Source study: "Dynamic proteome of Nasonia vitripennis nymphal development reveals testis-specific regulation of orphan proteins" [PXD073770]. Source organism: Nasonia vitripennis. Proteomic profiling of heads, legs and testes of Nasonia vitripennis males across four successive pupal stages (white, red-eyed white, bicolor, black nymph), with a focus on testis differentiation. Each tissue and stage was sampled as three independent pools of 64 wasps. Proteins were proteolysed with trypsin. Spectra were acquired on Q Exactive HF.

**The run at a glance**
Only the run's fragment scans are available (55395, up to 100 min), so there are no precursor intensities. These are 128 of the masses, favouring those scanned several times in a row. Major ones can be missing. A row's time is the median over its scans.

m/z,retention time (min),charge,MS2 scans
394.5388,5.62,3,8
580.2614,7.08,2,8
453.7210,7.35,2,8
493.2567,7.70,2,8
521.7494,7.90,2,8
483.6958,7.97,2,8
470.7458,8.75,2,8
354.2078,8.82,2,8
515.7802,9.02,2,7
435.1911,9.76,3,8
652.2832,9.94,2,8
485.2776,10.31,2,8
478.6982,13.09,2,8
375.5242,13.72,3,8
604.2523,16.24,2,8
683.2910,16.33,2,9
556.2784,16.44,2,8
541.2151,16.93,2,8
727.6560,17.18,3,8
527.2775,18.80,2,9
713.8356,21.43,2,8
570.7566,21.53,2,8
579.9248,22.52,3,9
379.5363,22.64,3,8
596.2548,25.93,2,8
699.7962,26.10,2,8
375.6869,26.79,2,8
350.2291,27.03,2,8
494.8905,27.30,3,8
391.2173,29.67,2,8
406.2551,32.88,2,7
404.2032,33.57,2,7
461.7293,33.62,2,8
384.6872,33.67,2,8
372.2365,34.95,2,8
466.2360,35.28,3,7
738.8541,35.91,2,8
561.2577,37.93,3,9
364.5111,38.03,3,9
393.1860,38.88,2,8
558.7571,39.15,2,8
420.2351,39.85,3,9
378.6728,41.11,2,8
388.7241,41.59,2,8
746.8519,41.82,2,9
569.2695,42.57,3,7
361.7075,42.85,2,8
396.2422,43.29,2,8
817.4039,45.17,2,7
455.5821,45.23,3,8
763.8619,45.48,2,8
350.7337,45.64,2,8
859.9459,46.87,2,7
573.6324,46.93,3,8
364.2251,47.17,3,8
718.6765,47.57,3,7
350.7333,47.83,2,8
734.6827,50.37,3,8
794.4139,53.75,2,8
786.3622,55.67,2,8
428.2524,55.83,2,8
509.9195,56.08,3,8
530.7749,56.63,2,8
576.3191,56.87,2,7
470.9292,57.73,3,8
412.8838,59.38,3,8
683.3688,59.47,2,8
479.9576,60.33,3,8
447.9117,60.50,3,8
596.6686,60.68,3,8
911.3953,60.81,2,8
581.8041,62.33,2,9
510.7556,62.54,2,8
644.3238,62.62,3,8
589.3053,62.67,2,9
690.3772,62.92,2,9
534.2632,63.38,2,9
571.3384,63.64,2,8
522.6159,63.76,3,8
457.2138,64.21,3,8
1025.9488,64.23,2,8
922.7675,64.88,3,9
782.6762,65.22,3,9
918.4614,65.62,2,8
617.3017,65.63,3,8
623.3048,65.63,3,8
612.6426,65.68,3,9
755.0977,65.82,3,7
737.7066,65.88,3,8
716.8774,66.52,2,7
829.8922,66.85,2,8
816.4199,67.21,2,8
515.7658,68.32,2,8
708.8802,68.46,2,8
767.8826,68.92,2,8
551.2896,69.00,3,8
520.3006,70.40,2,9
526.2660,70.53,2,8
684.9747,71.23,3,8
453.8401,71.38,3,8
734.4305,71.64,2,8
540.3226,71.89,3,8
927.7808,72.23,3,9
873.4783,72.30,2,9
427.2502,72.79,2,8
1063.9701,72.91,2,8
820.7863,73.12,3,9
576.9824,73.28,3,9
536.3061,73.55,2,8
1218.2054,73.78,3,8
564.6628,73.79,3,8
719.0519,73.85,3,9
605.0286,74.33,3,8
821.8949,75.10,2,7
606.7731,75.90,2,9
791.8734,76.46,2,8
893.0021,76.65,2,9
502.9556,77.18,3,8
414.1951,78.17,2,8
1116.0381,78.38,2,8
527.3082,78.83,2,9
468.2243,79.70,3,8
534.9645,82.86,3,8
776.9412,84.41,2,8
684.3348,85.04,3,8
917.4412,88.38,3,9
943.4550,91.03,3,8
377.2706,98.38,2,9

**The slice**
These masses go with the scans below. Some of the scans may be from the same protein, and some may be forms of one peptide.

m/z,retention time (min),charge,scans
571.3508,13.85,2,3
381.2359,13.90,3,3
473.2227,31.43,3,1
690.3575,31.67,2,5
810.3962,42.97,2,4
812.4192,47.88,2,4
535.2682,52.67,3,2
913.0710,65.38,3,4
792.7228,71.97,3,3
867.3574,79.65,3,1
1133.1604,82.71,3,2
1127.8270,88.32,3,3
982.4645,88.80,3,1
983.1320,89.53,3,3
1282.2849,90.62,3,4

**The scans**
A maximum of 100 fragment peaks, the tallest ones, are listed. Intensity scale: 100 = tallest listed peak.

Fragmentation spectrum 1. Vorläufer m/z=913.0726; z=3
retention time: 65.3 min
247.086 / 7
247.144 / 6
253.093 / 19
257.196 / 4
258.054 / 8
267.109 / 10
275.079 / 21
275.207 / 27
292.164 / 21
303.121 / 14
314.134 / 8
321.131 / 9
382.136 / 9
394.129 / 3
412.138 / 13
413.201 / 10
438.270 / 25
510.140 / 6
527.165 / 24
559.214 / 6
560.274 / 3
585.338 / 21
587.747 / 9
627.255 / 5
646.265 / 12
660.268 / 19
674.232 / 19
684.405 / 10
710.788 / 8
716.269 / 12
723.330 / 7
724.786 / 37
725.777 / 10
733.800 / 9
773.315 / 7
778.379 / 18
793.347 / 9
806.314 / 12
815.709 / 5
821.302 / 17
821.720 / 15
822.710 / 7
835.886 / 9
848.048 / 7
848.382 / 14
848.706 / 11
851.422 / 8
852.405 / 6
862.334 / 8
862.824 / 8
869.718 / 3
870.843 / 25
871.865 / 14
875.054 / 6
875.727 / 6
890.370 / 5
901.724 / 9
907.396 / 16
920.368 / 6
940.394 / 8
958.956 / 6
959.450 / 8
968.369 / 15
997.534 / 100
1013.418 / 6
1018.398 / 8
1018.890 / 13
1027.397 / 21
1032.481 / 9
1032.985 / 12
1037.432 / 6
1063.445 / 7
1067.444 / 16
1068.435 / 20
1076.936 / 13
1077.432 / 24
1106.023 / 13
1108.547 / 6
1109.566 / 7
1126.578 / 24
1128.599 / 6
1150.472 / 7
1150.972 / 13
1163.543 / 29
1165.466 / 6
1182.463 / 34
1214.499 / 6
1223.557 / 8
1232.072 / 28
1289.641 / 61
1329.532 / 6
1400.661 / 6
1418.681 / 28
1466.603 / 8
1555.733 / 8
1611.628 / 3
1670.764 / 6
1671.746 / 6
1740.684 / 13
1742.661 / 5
Peak annotations:
y2 +KK 275.207
y3 +Y 438.270
y4 +F 585.338
y5 +V 684.405
y8 +PSE 997.534
y9 +E 1126.578
y10 +Y 1289.641
y11 +E 1418.681
y12 +H 1555.733
y12^2 778.379
y13 +D 1670.764
y13^2 835.886
y15^2 +FV 958.956
y16^2 +F 1032.481
y17^2 +F 1106.023
y18^2 +D 1163.543
y19^2 +H 1232.072
y20^3 +C(+57.02) 875.054
b2 +NC(+57.02) 275.079
b3 +H 412.138
b4 +D 527.165
b5 +F 674.232
b6 +F 821.302
b7 +F 968.369
b8 +V 1067.444
b9 +D 1182.463
b10^2 +H 660.268
b11^2 +E 724.786
b12 +Y 1611.628
b12^2 806.314
b13 +E 1740.684
b13^2 870.843
b16^2 +PSE 1027.397
b17^2 +V 1076.936
b18^2 +F 1150.472
y2-H2O 257.196
y11-H2O 1400.661
y19-NH3^2 1223.557
b2-NH3 258.054
b3-H2O 394.129
b4-NH3 510.140
b11-NH3^2 716.269
b13-NH3^2 862.334
b16-H2O^2 1018.398
b16-NH3^2 1018.890
a2 247.086
prec-NH3^3 907.396
int(FV) 247.144
int(HD) 253.093
int(HE) 267.109
int(YK) 292.164
int(EPS) 314.134
int(DHE) 382.136
int(PSEV) 413.201
int(HEYE) 559.214
int(PSEVF) 560.274
int(PSEVFY) 723.330
y15^2 iso1 959.450
y16^2 iso1 1032.985
b17^2 iso1 1077.432
b18^2 iso1 1150.972
Peptide call: NC(+57.02)HDFFFVDHEYEPSEVFYKK (near certain)
Protein: Uncharacterized protein (100118565, A0A7M6UW47)

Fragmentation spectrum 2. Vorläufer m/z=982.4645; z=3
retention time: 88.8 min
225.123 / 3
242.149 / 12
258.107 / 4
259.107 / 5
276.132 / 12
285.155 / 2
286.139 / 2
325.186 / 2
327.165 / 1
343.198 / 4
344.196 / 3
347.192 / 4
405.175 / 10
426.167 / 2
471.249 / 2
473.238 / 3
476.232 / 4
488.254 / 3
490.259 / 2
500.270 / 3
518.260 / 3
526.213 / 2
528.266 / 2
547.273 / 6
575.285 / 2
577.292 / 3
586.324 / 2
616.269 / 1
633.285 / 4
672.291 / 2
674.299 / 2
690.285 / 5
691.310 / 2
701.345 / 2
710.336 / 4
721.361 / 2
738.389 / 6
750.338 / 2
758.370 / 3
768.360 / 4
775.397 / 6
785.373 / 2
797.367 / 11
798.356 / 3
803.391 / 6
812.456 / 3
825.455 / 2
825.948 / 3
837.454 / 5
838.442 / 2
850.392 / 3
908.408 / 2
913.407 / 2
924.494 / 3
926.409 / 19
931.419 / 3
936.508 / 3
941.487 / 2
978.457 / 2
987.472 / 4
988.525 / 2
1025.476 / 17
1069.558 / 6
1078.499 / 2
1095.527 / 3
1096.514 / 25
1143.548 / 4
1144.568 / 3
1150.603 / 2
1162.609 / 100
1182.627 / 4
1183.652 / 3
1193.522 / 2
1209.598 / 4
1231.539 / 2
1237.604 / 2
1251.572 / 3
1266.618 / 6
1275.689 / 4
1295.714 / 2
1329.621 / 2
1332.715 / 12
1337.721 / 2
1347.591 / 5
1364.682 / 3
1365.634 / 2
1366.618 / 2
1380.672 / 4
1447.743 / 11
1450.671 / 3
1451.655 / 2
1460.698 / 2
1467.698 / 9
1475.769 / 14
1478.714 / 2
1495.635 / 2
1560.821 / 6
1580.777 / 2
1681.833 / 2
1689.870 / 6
Peak annotations:
y3 +AEK 347.192
y4 +E 476.232
y5 +A 547.273
y6 +Y 710.336
y7 +S 797.367
y8 +E 926.409
y9 +V 1025.476
y10 +A 1096.514
y11 +L 1209.598
y12 +G 1266.618
y13 +N 1380.672
y14 +S 1467.698
y15 +I 1580.777
y16 +T 1681.833
b2 +LQ 242.149
b3 +T 343.198
b6 +YFD 768.360
b7 +Y 931.419
b9 +FD 1193.522
y8-H2O 908.408
y14-NH3 1450.671
b2-NH3 225.123
b3-H2O 325.186
b4-H2O 488.254
b6-H2O 750.338
b7-H2O 913.407
b11-H2O 1347.591
int(NGL) 285.155
int(YFD) 426.167
Peptide call: LQTYFDYFDATISNGLAVESYAEAEK (near certain)
Protein: Uncharacterized protein (100118565, A0A7M6UW47)

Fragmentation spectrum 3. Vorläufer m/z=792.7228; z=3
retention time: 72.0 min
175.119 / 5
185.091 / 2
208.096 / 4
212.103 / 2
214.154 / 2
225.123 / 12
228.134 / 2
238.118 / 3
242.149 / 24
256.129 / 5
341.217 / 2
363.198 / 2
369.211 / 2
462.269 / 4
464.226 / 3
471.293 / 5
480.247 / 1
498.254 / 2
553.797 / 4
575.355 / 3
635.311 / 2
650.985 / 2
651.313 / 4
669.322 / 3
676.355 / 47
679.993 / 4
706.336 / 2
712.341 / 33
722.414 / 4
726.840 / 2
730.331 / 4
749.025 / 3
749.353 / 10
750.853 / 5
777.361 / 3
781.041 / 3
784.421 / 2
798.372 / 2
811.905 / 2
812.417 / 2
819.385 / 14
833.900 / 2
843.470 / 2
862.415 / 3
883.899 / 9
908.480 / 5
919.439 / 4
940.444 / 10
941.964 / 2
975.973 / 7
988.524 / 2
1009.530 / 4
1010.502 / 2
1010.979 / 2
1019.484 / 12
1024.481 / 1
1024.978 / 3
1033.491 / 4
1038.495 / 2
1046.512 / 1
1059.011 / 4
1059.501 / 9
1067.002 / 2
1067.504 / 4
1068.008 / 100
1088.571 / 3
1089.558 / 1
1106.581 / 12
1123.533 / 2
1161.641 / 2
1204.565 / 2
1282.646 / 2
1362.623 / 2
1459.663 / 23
Peak annotations:
y1 +R 175.119
y5 676.355
y11^2 669.322
y12^2 +Y 750.853
y13^2 +H 819.385
y14^2 +E 883.899
y15^2 +L 940.444
y16^2 +A 975.973
y17^2 +S 1019.484
y17^3 679.993
y18^2 +P 1068.008
y18^3 712.341
b2 +LQ 242.149
y17-NH3^2 1010.979
y18-H2O^2 1059.011
y18-NH3^2 1059.501
y19-NH3^2 1123.533
b2-NH3 225.123
b5-NH3 480.247
b13-H2O^2 706.336
a2 214.154
int(PS) 185.091
int(PSA-H2O) 238.118
int(PSA) 256.129
int(PSAL) 369.211
int(PSALE) 498.254
int(PSALEH) 635.311
Peptide call: LQPSALEHYATSMRDPAFWR (near certain)
Protein: Uncharacterized protein (100118565, A0A7M6UW47)

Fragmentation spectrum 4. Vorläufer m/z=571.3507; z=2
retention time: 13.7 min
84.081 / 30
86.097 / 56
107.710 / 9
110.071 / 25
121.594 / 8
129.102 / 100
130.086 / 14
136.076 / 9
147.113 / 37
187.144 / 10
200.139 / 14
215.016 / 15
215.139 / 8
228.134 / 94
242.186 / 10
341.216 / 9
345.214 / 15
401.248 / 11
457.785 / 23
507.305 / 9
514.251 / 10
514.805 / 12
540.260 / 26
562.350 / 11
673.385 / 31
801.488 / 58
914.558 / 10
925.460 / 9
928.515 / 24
Peak annotations:
y1 +K 147.113
y3 +PT 345.214
y6 +AEK 673.385
y7 +K 801.488
y7^2 401.248
y8 +I 914.558
y8^2 457.785
y9^2 +N 514.805
b2 +IN 228.134
b3 +I 341.216
y1-H2O 129.102
y1-NH3 130.086
a2 200.139
prec-H2O^2 562.350
int(IK) 242.186
K-NH3 immonium 84.081
L/I immonium 86.097
Peptide call: INIKAEKPTK (near certain)
Protein: Uncharacterized protein (100118565, A0A7M6UW47)

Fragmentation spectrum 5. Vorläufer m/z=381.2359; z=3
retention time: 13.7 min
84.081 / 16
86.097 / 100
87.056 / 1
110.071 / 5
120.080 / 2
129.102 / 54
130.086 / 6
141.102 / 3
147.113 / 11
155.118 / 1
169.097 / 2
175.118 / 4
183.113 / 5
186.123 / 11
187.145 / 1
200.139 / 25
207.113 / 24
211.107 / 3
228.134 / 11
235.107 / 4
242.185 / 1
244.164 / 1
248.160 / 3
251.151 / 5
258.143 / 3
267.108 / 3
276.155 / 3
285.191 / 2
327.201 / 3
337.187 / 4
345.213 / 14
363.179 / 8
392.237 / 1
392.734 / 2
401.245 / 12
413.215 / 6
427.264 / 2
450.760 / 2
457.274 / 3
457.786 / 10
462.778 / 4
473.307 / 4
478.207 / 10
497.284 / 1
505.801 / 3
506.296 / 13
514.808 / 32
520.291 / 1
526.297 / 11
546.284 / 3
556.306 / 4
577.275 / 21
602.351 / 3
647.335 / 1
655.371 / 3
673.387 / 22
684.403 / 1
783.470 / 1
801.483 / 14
Same neutral mass as scan 4, in a different charge state and at about the same time. The peaks in common include scan 4's b2, y1, y3, y6, y7, y7^2, y8^2 and y9^2.
Peak annotations:
y1 +K 147.113
y2 +T 248.160
y3 +P 345.213
y4 +K 473.307
y5 +E 602.351
y6 +A 673.387
y7 +K 801.483
y7^2 401.245
y8^2 +I 457.786
y9^2 +N 514.808
b2 +IN 228.134
y1-H2O 129.102
y1-NH3 130.086
y3-H2O 327.201
y6-H2O 655.371
y7-H2O 783.470
y7-H2O^2 392.237
y7-NH3^2 392.734
y9-H2O^2 505.801
y9-NH3^2 506.296
b2-NH3 211.107
a2 200.139
int(IK) 242.185
int(EK) 258.143
int(NIKA) 427.264
int(KAEK) 457.274
K-NH3 immonium 84.081
L/I immonium 86.097
N immonium 87.056
Peptide call: INIKAEKPTK (near certain)
Protein: Uncharacterized protein (100118565, A0A7M6UW47)
Probable co-eluting peptide: GKVDGMR, 2+, precursor 381.70. Ions: y1 175.118, b2 186.123, b3 285.191, y3 363.179, y4 478.207, y5 577.275

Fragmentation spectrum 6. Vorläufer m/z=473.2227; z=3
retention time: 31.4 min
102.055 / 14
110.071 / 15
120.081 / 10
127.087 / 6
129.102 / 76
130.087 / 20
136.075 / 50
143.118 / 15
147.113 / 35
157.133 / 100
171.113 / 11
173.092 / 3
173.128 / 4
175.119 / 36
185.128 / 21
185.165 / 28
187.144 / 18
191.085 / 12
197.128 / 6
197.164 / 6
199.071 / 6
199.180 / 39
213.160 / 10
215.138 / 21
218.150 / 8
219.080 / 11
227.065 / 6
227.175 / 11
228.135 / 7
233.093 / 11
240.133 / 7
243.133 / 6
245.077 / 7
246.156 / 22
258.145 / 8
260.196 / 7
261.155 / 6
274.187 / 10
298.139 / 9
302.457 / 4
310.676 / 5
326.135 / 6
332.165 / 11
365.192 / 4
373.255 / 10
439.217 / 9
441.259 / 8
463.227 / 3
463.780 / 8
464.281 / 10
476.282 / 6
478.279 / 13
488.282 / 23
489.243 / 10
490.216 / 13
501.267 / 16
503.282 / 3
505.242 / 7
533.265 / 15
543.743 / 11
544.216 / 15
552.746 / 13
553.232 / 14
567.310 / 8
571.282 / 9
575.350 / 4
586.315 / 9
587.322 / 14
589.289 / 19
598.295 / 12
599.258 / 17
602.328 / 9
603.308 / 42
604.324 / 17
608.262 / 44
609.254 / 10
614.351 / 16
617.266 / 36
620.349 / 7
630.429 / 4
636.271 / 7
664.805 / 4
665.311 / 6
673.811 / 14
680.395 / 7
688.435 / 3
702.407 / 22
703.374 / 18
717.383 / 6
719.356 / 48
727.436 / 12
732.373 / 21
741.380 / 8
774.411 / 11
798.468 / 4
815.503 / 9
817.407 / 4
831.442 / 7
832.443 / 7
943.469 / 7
Peak annotations:
y1 +K 147.113
y3 +YE 439.217
y4 +K 567.310
y5 +L 680.395
y9^2 552.746
y10^2 +E 617.266
y11^2 +I 673.811
b2 +AI 185.128
b9^2 490.216
b11^2 +YE 636.271
y1-H2O 129.102
y1-NH3 130.087
y2-H2O 258.145
y9-H2O^2 543.743
y10-H2O^2 608.262
y11-H2O^2 664.805
a2 157.133
E immonium 102.055
Y immonium 136.075
Peptide call: AIEGAEELKYEK with a calcium ion in place of two protons (+37.947 Da) (unlocalised) (very likely)
Protein: Uncharacterized protein (100118565, A0A7M6UW47)

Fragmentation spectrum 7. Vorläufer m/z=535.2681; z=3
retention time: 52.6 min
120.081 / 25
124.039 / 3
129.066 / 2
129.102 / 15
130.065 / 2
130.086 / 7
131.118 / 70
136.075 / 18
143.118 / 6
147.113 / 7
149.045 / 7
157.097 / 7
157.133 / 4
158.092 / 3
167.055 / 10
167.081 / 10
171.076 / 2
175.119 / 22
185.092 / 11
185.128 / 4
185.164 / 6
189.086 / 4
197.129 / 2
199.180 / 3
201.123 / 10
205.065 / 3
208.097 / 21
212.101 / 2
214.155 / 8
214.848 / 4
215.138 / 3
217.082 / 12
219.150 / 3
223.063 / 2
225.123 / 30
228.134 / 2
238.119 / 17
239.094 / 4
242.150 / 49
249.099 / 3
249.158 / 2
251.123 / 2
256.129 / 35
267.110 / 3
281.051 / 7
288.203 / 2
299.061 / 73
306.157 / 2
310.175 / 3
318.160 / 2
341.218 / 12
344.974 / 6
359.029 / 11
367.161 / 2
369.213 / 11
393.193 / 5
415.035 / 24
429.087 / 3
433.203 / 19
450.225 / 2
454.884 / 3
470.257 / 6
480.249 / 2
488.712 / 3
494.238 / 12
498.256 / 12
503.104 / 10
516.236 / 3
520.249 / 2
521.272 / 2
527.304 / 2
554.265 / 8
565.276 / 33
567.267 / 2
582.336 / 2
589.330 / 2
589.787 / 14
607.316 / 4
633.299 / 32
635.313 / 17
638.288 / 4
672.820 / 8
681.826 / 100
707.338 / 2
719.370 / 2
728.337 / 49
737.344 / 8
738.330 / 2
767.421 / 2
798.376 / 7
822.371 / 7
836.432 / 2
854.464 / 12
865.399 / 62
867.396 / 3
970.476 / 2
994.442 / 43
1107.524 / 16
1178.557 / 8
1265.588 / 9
Relative to scan 3, the neutral mass is about 772.36 Da lighter. The peaks in common include that scan's b2 and y1. Moved by the same mass, divided by the ion's charge: that scan's y13^2 to 433.203 (y7^2 here), y15^2 to 554.265 (y9^2 here), y16^2 to 589.787 (y10^2 here), y17^2 to 633.299 (y11^2 here), y18^2 to 681.826 (y12^2 here).
Peak annotations:
y1 +R 175.119
y2 +M 306.157
y3 +S 393.193
y4 +T 494.238
y5 +A 565.276
y6 +Y 728.337
y7 +H 865.399
y7^2 433.203
y8 +E 994.442
y9 +L 1107.524
y9^2 554.265
y10 +A 1178.557
y10^2 589.787
y11 +S 1265.588
y11^2 633.299
y12^2 +P 681.826
y12^3 454.884
b2 +LQ 242.150
y1-NH3 158.092
y12-H2O^2 672.820
y13-NH3^2 737.344
b2-NH3 225.123
b5-NH3 480.249
a2 214.155
int(PS-CO) 157.097
int(AL-CO) 157.133
int(PS-H2O) 167.081
int(TS-H2O) 171.076
int(PS) 185.092
int(AL) 185.128
int(TS) 189.086
int(PSA-H2O) 238.119
int(EH-H2O) 249.099
int(PSA) 256.129
int(EH) 267.110
int(PSAL) 369.213
int(PSALE) 498.256
int(PSALEH) 635.313
Y immonium 136.075
Peptide call: LQPSALEHYATSMR (near certain)
Protein: Uncharacterized protein (100118565, A0A7M6UW47)

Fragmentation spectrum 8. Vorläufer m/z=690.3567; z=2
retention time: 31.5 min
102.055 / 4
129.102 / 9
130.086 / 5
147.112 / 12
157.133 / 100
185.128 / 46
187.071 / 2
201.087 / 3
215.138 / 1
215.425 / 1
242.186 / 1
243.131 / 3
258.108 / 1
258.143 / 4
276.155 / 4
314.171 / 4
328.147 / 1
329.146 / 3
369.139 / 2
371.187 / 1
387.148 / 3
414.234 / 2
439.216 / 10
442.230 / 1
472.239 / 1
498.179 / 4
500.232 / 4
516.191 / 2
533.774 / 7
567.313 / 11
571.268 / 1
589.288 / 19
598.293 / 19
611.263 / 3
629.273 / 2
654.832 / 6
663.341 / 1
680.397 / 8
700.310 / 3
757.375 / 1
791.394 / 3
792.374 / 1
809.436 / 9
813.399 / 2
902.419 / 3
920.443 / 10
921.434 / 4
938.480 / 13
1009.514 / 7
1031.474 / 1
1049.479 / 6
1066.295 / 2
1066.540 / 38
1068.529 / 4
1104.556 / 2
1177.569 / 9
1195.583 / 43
Against scan 6, this peptide measures about 37.95 Da lighter. Shared peaks include scan 6's b2, y1, y3, y4 and y5. Moved by the same mass, divided by the ion's charge: scan 6's y9^2 to 533.774, y10^2 to 598.293, y11^2 to 654.832.
Peak annotations:
y1 +K 147.112
y2 +E 276.155
y3 +Y 439.216
y4 +K 567.313
y5 +L 680.397
y6 +E 809.436
y7 +E 938.480
y8 +A 1009.514
y9 +G 1066.540
y9^2 533.774
y10 +E 1195.583
y10^2 598.293
y11^2 +I 654.832
b2 +AI 185.128
b3 +E 314.171
b4 +G 371.187
b5 +A 442.230
b6 +E 571.268
b7 +E 700.310
b8 +L 813.399
b10 +KY 1104.556
y1-H2O 129.102
y1-NH3 130.086
y2-H2O 258.143
y10-H2O 1177.569
y10-H2O^2 589.288
a2 157.133
a5 414.234
int(EG) 187.071
int(AE) 201.087
int(IE-CO) 215.138
int(LK) 242.186
int(IE) 243.131
int(EGA) 258.108
int(EGAE) 387.148
E immonium 102.055
Peptide call: AIEGAEELKYEK (near certain)
Protein: Uncharacterized protein (100118565, A0A7M6UW47)

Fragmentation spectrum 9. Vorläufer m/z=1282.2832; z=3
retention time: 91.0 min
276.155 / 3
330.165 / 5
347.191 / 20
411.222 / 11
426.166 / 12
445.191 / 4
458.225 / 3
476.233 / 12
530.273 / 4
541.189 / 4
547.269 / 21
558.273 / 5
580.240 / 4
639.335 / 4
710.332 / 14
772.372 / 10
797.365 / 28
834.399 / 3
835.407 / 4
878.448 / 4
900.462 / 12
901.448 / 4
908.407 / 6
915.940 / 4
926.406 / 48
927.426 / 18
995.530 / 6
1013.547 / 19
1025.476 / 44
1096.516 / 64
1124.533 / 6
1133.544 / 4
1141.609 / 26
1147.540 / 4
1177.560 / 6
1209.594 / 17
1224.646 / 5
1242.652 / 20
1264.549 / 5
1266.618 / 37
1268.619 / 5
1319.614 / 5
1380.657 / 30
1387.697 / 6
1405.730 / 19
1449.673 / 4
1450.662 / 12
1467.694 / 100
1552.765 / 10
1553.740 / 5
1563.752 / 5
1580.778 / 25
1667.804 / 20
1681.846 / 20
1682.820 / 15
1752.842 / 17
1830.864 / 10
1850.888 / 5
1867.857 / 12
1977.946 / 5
Compared with scan 2, the neutral mass is about 899.46 Da heavier. Shared peaks include scan 2's y8, y9, y10, y11, y12, y13, y14 and y15. Shifted by that mass: that scan's b2 to 1141.609 (b10 here), b3 to 1242.652 (b11 here), b6 to 1667.804 (b14 here), b7 to 1830.864 (b15 here).
Peak annotations:
y2 +EK 276.155
y3 +A 347.191
y4 +E 476.233
y5 +A 547.269
y6 +Y 710.332
y7 +S 797.365
y8 +E 926.406
y9 +V 1025.476
y10 +A 1096.516
y11 +L 1209.594
y12 +G 1266.618
y13 +N 1380.657
y14 +S 1467.694
y15 +I 1580.778
y17 +AT 1752.842
b3 +IES 330.165
b5 +VE 558.273
b7 +VD 772.372
b8 +K 900.462
b9 +L 1013.547
b10 +Q 1141.609
b11 +T 1242.652
b12 +Y 1405.730
b13 +F 1552.765
b14 +D 1667.804
b14^2 834.399
b15 +Y 1830.864
b15^2 915.940
b16 +F 1977.946
y4-H2O 458.225
y8-H2O 908.407
y14-H2O 1449.673
y14-NH3 1450.662
y15-NH3 1563.752
b4-H2O 411.222
b6-H2O 639.335
b9-H2O 995.530
b11-H2O 1224.646
b12-H2O 1387.697
int(YFD) 426.166
int(ESVE) 445.191
int(DYFD) 541.189
Peptide call: IESVEVDKLQTYFDYFDATISNGLAVESYAEAEK (near certain)
Protein: Uncharacterized protein (100118565, A0A7M6UW47)

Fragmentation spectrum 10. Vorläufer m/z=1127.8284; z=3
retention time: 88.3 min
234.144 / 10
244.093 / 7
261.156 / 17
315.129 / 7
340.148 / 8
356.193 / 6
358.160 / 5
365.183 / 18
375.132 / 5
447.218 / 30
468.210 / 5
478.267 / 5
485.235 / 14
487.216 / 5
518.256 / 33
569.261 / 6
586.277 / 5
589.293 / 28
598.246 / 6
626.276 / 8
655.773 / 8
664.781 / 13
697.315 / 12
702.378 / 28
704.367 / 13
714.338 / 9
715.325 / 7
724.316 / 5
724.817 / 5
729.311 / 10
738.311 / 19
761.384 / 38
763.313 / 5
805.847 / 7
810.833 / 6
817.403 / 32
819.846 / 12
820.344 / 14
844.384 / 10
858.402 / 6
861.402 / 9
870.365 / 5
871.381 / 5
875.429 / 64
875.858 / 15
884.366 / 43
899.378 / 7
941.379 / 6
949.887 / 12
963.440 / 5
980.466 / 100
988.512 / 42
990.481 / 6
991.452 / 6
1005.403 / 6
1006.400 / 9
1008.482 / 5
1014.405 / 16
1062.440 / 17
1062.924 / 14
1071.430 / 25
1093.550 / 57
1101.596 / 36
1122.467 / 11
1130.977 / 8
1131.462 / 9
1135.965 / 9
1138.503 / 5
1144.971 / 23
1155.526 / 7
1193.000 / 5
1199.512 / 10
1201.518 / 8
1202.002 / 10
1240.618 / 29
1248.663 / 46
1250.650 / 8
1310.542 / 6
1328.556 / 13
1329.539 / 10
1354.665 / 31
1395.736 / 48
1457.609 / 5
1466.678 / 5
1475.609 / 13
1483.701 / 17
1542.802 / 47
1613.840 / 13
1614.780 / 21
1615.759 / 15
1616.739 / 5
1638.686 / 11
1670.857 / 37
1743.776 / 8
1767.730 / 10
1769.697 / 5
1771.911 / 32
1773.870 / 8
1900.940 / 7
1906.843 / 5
Peak annotations:
y2 +NK 261.156
y4 +GE 447.218
y5 +A 518.256
y6 +A 589.293
y7 +L 702.378
y8 +D 817.403
y9 +Y 980.466
y10 +I 1093.550
y11 +F 1240.618
y12 +N 1354.665
y13 +E 1483.701
y15 +EM 1743.776
y16 +Y 1906.843
b3 +EID 358.160
b7 899.378
b8 +Y 1062.440
b9 +H 1199.512
b10 +E 1328.556
b10^2 664.781
b11 +F 1475.609
b11^2 738.311
b12 +Y 1638.686
b12^2 819.846
b13 +E 1767.730
b13^2 884.366
b14^2 +M 949.887
b15^2 +E 1014.405
b16^2 +N 1071.430
b17^2 +F 1144.971
b18^2 +I 1201.518
y9-NH3 963.440
y13-NH3 1466.678
b3-H2O 340.148
b4-H2O 487.216
b10-H2O 1310.542
b10-H2O^2 655.773
b11-H2O 1457.609
b11-H2O^2 729.311
b12-H2O^2 810.833
b13-NH3^2 875.858
b14-NH3^2 941.379
b15-H2O^2 1005.403
b16-NH3^2 1062.924
b17-H2O^2 1135.965
b18-NH3^2 1193.000
int(EN) 244.093
int(MEN) 375.132
b12^2 iso1 820.344
Peptide call: EIDFQEHYHEFYEMENFIYDLAAGENK (near certain)
Protein: Uncharacterized protein (100118565, A0A7M6UW47)

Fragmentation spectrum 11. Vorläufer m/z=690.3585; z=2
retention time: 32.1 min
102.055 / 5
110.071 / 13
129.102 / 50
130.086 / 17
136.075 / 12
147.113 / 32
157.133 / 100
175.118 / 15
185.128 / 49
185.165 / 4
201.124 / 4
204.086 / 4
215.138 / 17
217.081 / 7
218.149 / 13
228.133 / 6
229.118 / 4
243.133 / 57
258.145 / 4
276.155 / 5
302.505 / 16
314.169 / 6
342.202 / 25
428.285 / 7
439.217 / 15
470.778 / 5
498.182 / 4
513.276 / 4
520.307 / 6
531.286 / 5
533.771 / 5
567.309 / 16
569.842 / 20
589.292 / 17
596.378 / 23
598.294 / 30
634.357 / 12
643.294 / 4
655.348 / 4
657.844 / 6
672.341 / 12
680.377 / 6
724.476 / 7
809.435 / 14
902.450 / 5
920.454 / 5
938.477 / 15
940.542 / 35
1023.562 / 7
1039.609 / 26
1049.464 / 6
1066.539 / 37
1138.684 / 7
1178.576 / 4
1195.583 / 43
Same precursor as scan 8. Shared peaks include scan 8's y3, y4, y6, y7, y9, y9^2, y10 and y10^2.
Peak annotations:
y1 +K 147.113
y2 +E 276.155
y3 +Y 439.217
y4 +K 567.309
y6 +EL 809.435
y7 +E 938.477
y9 +GA 1066.539
y9^2 533.771
y10 +E 1195.583
y10^2 598.294
b2 +AI 185.128
b3 +E 314.169
y1-H2O 129.102
y1-NH3 130.086
y2-H2O 258.145
y10-H2O^2 589.292
a2 157.133
E immonium 102.055
Y immonium 136.075
Peptide call: AIEGAEELKYEK (near certain)
Protein: Uncharacterized protein (100118565, A0A7M6UW47)
Probable co-eluting peptide: IEVVSEKPAPIAK, 2+, precursor 690.91. Ions: y2 218.149, b2 243.133, b3 342.202, y4 428.285, y6 596.378, y9 940.542, y10 1039.609, y11 1138.684

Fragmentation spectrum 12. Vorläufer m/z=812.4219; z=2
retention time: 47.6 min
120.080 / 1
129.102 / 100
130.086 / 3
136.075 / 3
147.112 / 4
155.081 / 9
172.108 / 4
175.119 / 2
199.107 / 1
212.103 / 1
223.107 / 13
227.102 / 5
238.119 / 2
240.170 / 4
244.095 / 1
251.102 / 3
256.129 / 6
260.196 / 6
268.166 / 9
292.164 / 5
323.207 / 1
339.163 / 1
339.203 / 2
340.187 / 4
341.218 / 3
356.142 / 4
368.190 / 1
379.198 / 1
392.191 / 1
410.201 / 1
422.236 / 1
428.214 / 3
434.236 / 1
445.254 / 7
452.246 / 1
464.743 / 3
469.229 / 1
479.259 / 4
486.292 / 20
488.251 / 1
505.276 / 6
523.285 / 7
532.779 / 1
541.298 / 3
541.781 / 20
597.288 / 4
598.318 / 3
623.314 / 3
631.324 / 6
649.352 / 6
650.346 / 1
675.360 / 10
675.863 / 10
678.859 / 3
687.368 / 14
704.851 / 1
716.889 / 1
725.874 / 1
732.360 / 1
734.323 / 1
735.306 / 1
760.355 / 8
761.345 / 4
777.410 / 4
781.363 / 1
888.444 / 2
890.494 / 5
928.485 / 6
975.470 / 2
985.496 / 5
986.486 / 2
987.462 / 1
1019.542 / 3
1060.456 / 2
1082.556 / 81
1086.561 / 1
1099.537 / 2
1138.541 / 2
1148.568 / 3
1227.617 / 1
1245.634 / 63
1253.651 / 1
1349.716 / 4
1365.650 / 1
Peak annotations:
y1 +K 147.112
y2 +L 260.196
y4 +PE 486.292
y5 +Y 649.352
y6 +Q 777.410
y7 +I 890.494
y8 +E 1019.542
y9 +E 1148.568
y10 +P 1245.634
y10^2 623.314
y11^2 +K 687.368
b2 +SY 251.102
b3 +K 379.198
b6 +PEE 734.323
b8 +IQ 975.470
b9 +Y 1138.541
y1-H2O 129.102
y1-NH3 130.086
y10-H2O 1227.617
y11-NH3^2 678.859
a2 223.107
int(PEL) 340.187
int(PEE) 356.142
int(PEEI) 469.229
int(PEEIQ) 597.288
Y immonium 136.075
Peptide call: SYKPEEIQYPELK (very likely)
Protein: Uncharacterized protein (100118565, A0A7M6UW47)

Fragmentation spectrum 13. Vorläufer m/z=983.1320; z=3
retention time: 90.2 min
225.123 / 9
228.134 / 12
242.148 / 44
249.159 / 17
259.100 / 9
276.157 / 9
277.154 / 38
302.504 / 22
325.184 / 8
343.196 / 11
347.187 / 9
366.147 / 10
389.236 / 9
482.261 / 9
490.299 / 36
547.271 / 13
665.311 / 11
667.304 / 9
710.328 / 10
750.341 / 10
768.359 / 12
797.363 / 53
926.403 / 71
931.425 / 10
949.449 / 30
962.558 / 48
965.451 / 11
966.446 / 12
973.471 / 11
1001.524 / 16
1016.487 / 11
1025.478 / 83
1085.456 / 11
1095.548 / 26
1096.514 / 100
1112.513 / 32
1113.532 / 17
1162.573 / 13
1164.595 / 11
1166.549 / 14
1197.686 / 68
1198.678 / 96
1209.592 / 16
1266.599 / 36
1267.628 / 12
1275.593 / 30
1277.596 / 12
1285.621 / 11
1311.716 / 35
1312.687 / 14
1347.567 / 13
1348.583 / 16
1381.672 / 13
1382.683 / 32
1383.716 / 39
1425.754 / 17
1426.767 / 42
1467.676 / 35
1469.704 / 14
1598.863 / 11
Peak annotations:
y2 +EK 276.157
y3 +A 347.187
y5 +AE 547.271
y6 +Y 710.328
y7 +S 797.363
y8 +E 926.403
y9 +V 1025.478
y10 +A 1096.514
y11 +L 1209.592
y12 +G 1266.599
y14 +SN 1467.676
b2 +LQ 242.148
b3 +T 343.196
b6 +YFD 768.359
b7 +Y 931.425
b2-NH3 225.123
b3-H2O 325.184
b6-H2O 750.341
b11-H2O 1347.567
b11-NH3 1348.583
int(SNG) 259.100
Peptide call: LQTYFDYFDATISNGLAVESYAEAEK with an M+2 precursor (near certain)
Protein: Uncharacterized protein (100118565, A0A7M6UW47)

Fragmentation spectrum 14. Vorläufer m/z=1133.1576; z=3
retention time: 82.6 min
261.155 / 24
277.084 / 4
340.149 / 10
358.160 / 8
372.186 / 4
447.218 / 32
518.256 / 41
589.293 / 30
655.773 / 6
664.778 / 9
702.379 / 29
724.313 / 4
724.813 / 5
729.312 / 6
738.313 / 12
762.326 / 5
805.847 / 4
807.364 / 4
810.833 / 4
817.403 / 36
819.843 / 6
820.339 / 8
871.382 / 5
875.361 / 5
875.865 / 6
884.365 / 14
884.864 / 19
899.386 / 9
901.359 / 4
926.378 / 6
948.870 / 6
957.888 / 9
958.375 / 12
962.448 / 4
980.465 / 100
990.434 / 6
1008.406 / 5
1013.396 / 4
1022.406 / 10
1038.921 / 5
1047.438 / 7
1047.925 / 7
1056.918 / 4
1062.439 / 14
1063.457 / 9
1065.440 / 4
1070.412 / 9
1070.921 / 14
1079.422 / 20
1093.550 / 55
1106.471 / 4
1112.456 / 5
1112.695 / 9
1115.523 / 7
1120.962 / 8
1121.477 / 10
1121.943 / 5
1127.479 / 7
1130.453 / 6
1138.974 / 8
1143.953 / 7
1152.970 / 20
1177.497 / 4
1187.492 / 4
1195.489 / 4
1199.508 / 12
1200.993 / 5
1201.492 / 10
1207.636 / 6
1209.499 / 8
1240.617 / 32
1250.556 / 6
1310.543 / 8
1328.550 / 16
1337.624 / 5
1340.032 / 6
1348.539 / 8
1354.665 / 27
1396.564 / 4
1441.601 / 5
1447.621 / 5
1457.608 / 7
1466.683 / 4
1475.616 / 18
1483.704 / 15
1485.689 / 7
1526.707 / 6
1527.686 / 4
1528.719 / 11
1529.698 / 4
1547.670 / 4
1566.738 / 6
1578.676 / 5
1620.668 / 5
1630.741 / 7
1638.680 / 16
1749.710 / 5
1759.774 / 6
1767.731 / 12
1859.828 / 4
Relative to scan 10, this peptide measures about 15.99 Da heavier. The peaks in common include that scan's y6, y7, y8, y9, y10, y11, y12 and y13. Shifted by that mass, divided by the ion's charge: scan 10's b14^2 to 957.888, b15^2 to 1022.406, b16^2 to 1079.422, b17^2 to 1152.970, b18^2 to 1209.499.
Peak annotations:
y2 +NK 261.155
y4 +GE 447.218
y5 +A 518.256
y6 +A 589.293
y7 +L 702.379
y8 +D 817.403
y9 +Y 980.465
y10 +I 1093.550
y11 +F 1240.617
y12 +N 1354.665
y13 +E 1483.704
y14 +M(+15.99) 1630.741
y15 +E 1759.774
b3 +EID 358.160
b6 +FQE 762.326
b7 +H 899.386
b8 +Y 1062.439
b9 +H 1199.508
b10 +E 1328.550
b10^2 664.778
b11 +F 1475.616
b11^2 738.313
b12 +Y 1638.680
b12^2 819.843
b13 +E 1767.731
b13^2 884.365
b14^2 +M(+15.99) 957.888
b15^2 +E 1022.406
b16^2 +N 1079.422
b17^2 +F 1152.970
b18^2 +I 1209.499
b20^2 +YD 1348.539
y3-H2O 372.186
y9-H2O 962.448
y12-NH3 1337.624
y13-NH3 1466.683
y14-CH4SO 1566.738
y14-NH3^2 807.364
y15-H2O^2 871.382
b3-H2O 340.149
b10-H2O 1310.543
b10-H2O^2 655.773
b11-H2O 1457.608
b11-H2O^2 729.312
b12-H2O 1620.668
b12-H2O^2 810.833
b13-H2O 1749.710
b13-H2O^2 875.361
b14-H2O^2 948.870
b15-H2O^2 1013.396
b16-H2O^2 1070.412
b16-NH3^2 1070.921
b17-H2O^2 1143.953
b18-NH3^2 1200.993
b20-NH3^2 1340.032
b21-NH3^2 1396.564
a11 1447.621
prec-NH3^3 1127.479
int(EM(+15.99)) 277.084
b12^2 iso1 820.339
b13-H2O^2 iso1 875.865
b13^2 iso1 884.864
b18-NH3^2 iso1 1201.492
Peptide call: EIDFQEHYHEFYEM(+15.99)ENFIYDLAAGENK (near certain)
Protein: Uncharacterized protein (100118565, A0A7M6UW47)

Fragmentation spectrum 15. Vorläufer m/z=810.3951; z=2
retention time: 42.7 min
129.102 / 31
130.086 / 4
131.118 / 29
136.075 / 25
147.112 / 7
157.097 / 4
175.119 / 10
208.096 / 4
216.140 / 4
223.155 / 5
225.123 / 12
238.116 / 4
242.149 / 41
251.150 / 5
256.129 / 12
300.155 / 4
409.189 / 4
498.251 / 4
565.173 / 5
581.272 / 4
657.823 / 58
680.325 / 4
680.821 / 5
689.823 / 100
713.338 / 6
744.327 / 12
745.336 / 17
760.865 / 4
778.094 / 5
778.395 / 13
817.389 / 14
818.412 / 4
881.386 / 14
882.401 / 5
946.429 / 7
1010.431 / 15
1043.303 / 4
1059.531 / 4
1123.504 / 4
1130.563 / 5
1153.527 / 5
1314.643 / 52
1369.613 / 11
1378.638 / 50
Against scan 7, this peptide measures about 15.99 Da heavier. The peaks in common include that scan's b2 and y1. Moved by the same mass: that scan's y3 to 409.189, y5 to 581.272, y6 to 744.327, y7 to 881.386, y8 to 1010.431.
Peak annotations:
y1 +R 175.119
y3 +SM(+15.99) 409.189
y5 +AT 581.272
y6 +Y 744.327
y7 +H 881.386
y8 +E 1010.431
y9 +L 1123.504
y12 +PSA 1378.638
y12^2 689.823
b2 +LQ 242.149
y7-CH4SO 817.389
y8-CH4SO 946.429
y10-CH4SO 1130.563
y12-CH4SO 1314.643
y12-CH4SO^2 657.823
y12-H2O^2 680.821
y13-NH3^2 745.336
b2-NH3 225.123
prec-CH4SO^2 778.395
int(PSA-H2O) 238.116
int(PSA) 256.129
int(PSALE) 498.251
Y immonium 136.075
Peptide call: LQPSALEHYATSM(+15.99)R (near certain)
Protein: Uncharacterized protein (100118565, A0A7M6UW47)

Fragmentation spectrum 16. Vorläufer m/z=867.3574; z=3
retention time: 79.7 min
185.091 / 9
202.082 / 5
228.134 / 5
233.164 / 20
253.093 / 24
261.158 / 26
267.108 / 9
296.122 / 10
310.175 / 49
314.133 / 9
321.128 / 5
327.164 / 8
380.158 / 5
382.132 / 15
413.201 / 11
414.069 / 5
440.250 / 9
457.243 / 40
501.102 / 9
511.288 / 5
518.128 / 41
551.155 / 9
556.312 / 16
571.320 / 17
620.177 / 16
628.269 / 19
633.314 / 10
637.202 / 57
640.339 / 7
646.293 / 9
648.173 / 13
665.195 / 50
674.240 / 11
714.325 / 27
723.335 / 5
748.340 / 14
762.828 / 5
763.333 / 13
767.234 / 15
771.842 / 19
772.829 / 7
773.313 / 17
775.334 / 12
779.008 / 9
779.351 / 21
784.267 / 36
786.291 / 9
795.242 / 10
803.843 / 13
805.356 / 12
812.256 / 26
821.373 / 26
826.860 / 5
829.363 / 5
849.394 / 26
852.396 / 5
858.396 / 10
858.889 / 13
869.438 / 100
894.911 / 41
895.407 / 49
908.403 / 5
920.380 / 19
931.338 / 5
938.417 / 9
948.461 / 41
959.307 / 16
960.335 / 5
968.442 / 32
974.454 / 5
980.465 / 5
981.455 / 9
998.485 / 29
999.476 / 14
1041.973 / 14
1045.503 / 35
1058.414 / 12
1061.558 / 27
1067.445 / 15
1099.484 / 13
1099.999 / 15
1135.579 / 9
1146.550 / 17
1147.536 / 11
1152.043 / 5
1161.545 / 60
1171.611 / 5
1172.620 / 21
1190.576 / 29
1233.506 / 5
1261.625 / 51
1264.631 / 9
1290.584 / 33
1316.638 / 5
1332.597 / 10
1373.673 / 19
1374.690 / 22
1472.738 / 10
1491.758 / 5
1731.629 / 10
Peak annotations:
y2 +YK 310.175
y3 +F 457.243
y4 +V 556.312
y7 +PSE 869.438
y8 +E 998.485
y9 +Y 1161.545
y10 +E 1290.584
y11^2 +H 714.325
y12^2 +D 771.842
y13^2 +V 821.373
y14^2 +F 894.911
y15^2 +F 968.442
y16^2 +F 1041.973
y17^2 +D 1099.484
y18^3 +H 779.008
b4 518.128
b5 +F 665.195
b6 +F 812.256
b13 1731.629
y8-H2O 980.465
y8-NH3 981.455
y12-H2O^2 762.828
y12-NH3^2 763.333
b4-NH3 501.102
b5-NH3 648.173
b6-NH3 795.242
a5 637.202
a6 784.267
int(EPS-H2O) 296.122
int(EPS) 314.133
int(DHE) 382.132
int(PSEV) 413.201
int(C(+47.98)HDF) 551.155
int(PSEVFY) 723.335
y14^2 iso1 895.407
Peptide call: NC(+47.98)HDFFFVDHEYEPSEVFYK (very likely)
Protein: Uncharacterized protein (100118565, A0A7M6UW47)

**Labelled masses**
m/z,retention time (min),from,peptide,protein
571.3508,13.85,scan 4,INIKAEKPTK,Uncharacterized protein (A0A7M6UW47)
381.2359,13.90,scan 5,INIKAEKPTK,Uncharacterized protein (A0A7M6UW47)
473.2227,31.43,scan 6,AIEGAEELKYEK + a calcium ion in place of two protons (+37.947 Da) (site open),Uncharacterized protein (A0A7M6UW47)
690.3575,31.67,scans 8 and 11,AIEGAEELKYEK,Uncharacterized protein (A0A7M6UW47)
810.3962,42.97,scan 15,LQPSALEHYATSM(+15.99)R,Uncharacterized protein (A0A7M6UW47)
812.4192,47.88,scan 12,SYKPEEIQYPELK,Uncharacterized protein (A0A7M6UW47)
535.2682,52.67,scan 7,LQPSALEHYATSMR,Uncharacterized protein (A0A7M6UW47)
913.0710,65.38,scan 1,NC(+57.02)HDFFFVDHEYEPSEVFYKK,Uncharacterized protein (A0A7M6UW47)
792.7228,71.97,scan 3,LQPSALEHYATSMRDPAFWR,Uncharacterized protein (A0A7M6UW47)
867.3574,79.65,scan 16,NC(+47.98)HDFFFVDHEYEPSEVFYK,Uncharacterized protein (A0A7M6UW47)
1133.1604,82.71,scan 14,EIDFQEHYHEFYEM(+15.99)ENFIYDLAAGENK,Uncharacterized protein (A0A7M6UW47)
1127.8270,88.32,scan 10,EIDFQEHYHEFYEMENFIYDLAAGENK,Uncharacterized protein (A0A7M6UW47)
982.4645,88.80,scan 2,LQTYFDYFDATISNGLAVESYAEAEK,Uncharacterized protein (A0A7M6UW47)
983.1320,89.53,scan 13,LQTYFDYFDATISNGLAVESYAEAEK with an M+2 precursor,Uncharacterized protein (A0A7M6UW47)
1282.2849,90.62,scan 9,IESVEVDKLQTYFDYFDATISNGLAVESYAEAEK,Uncharacterized protein (A0A7M6UW47)

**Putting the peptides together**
- Scans 1, 2, 3, 4, 5, 6, 7, 8, 9, 10, 11, 12, 13, 14, 15 and 16: 10 peptides of Uncharacterized protein (100118565, A0A7M6UW47). These scans cover residues 401-420, 438-484, 503-512, 529-555, 559-579 and 583-594 of its 683 residues.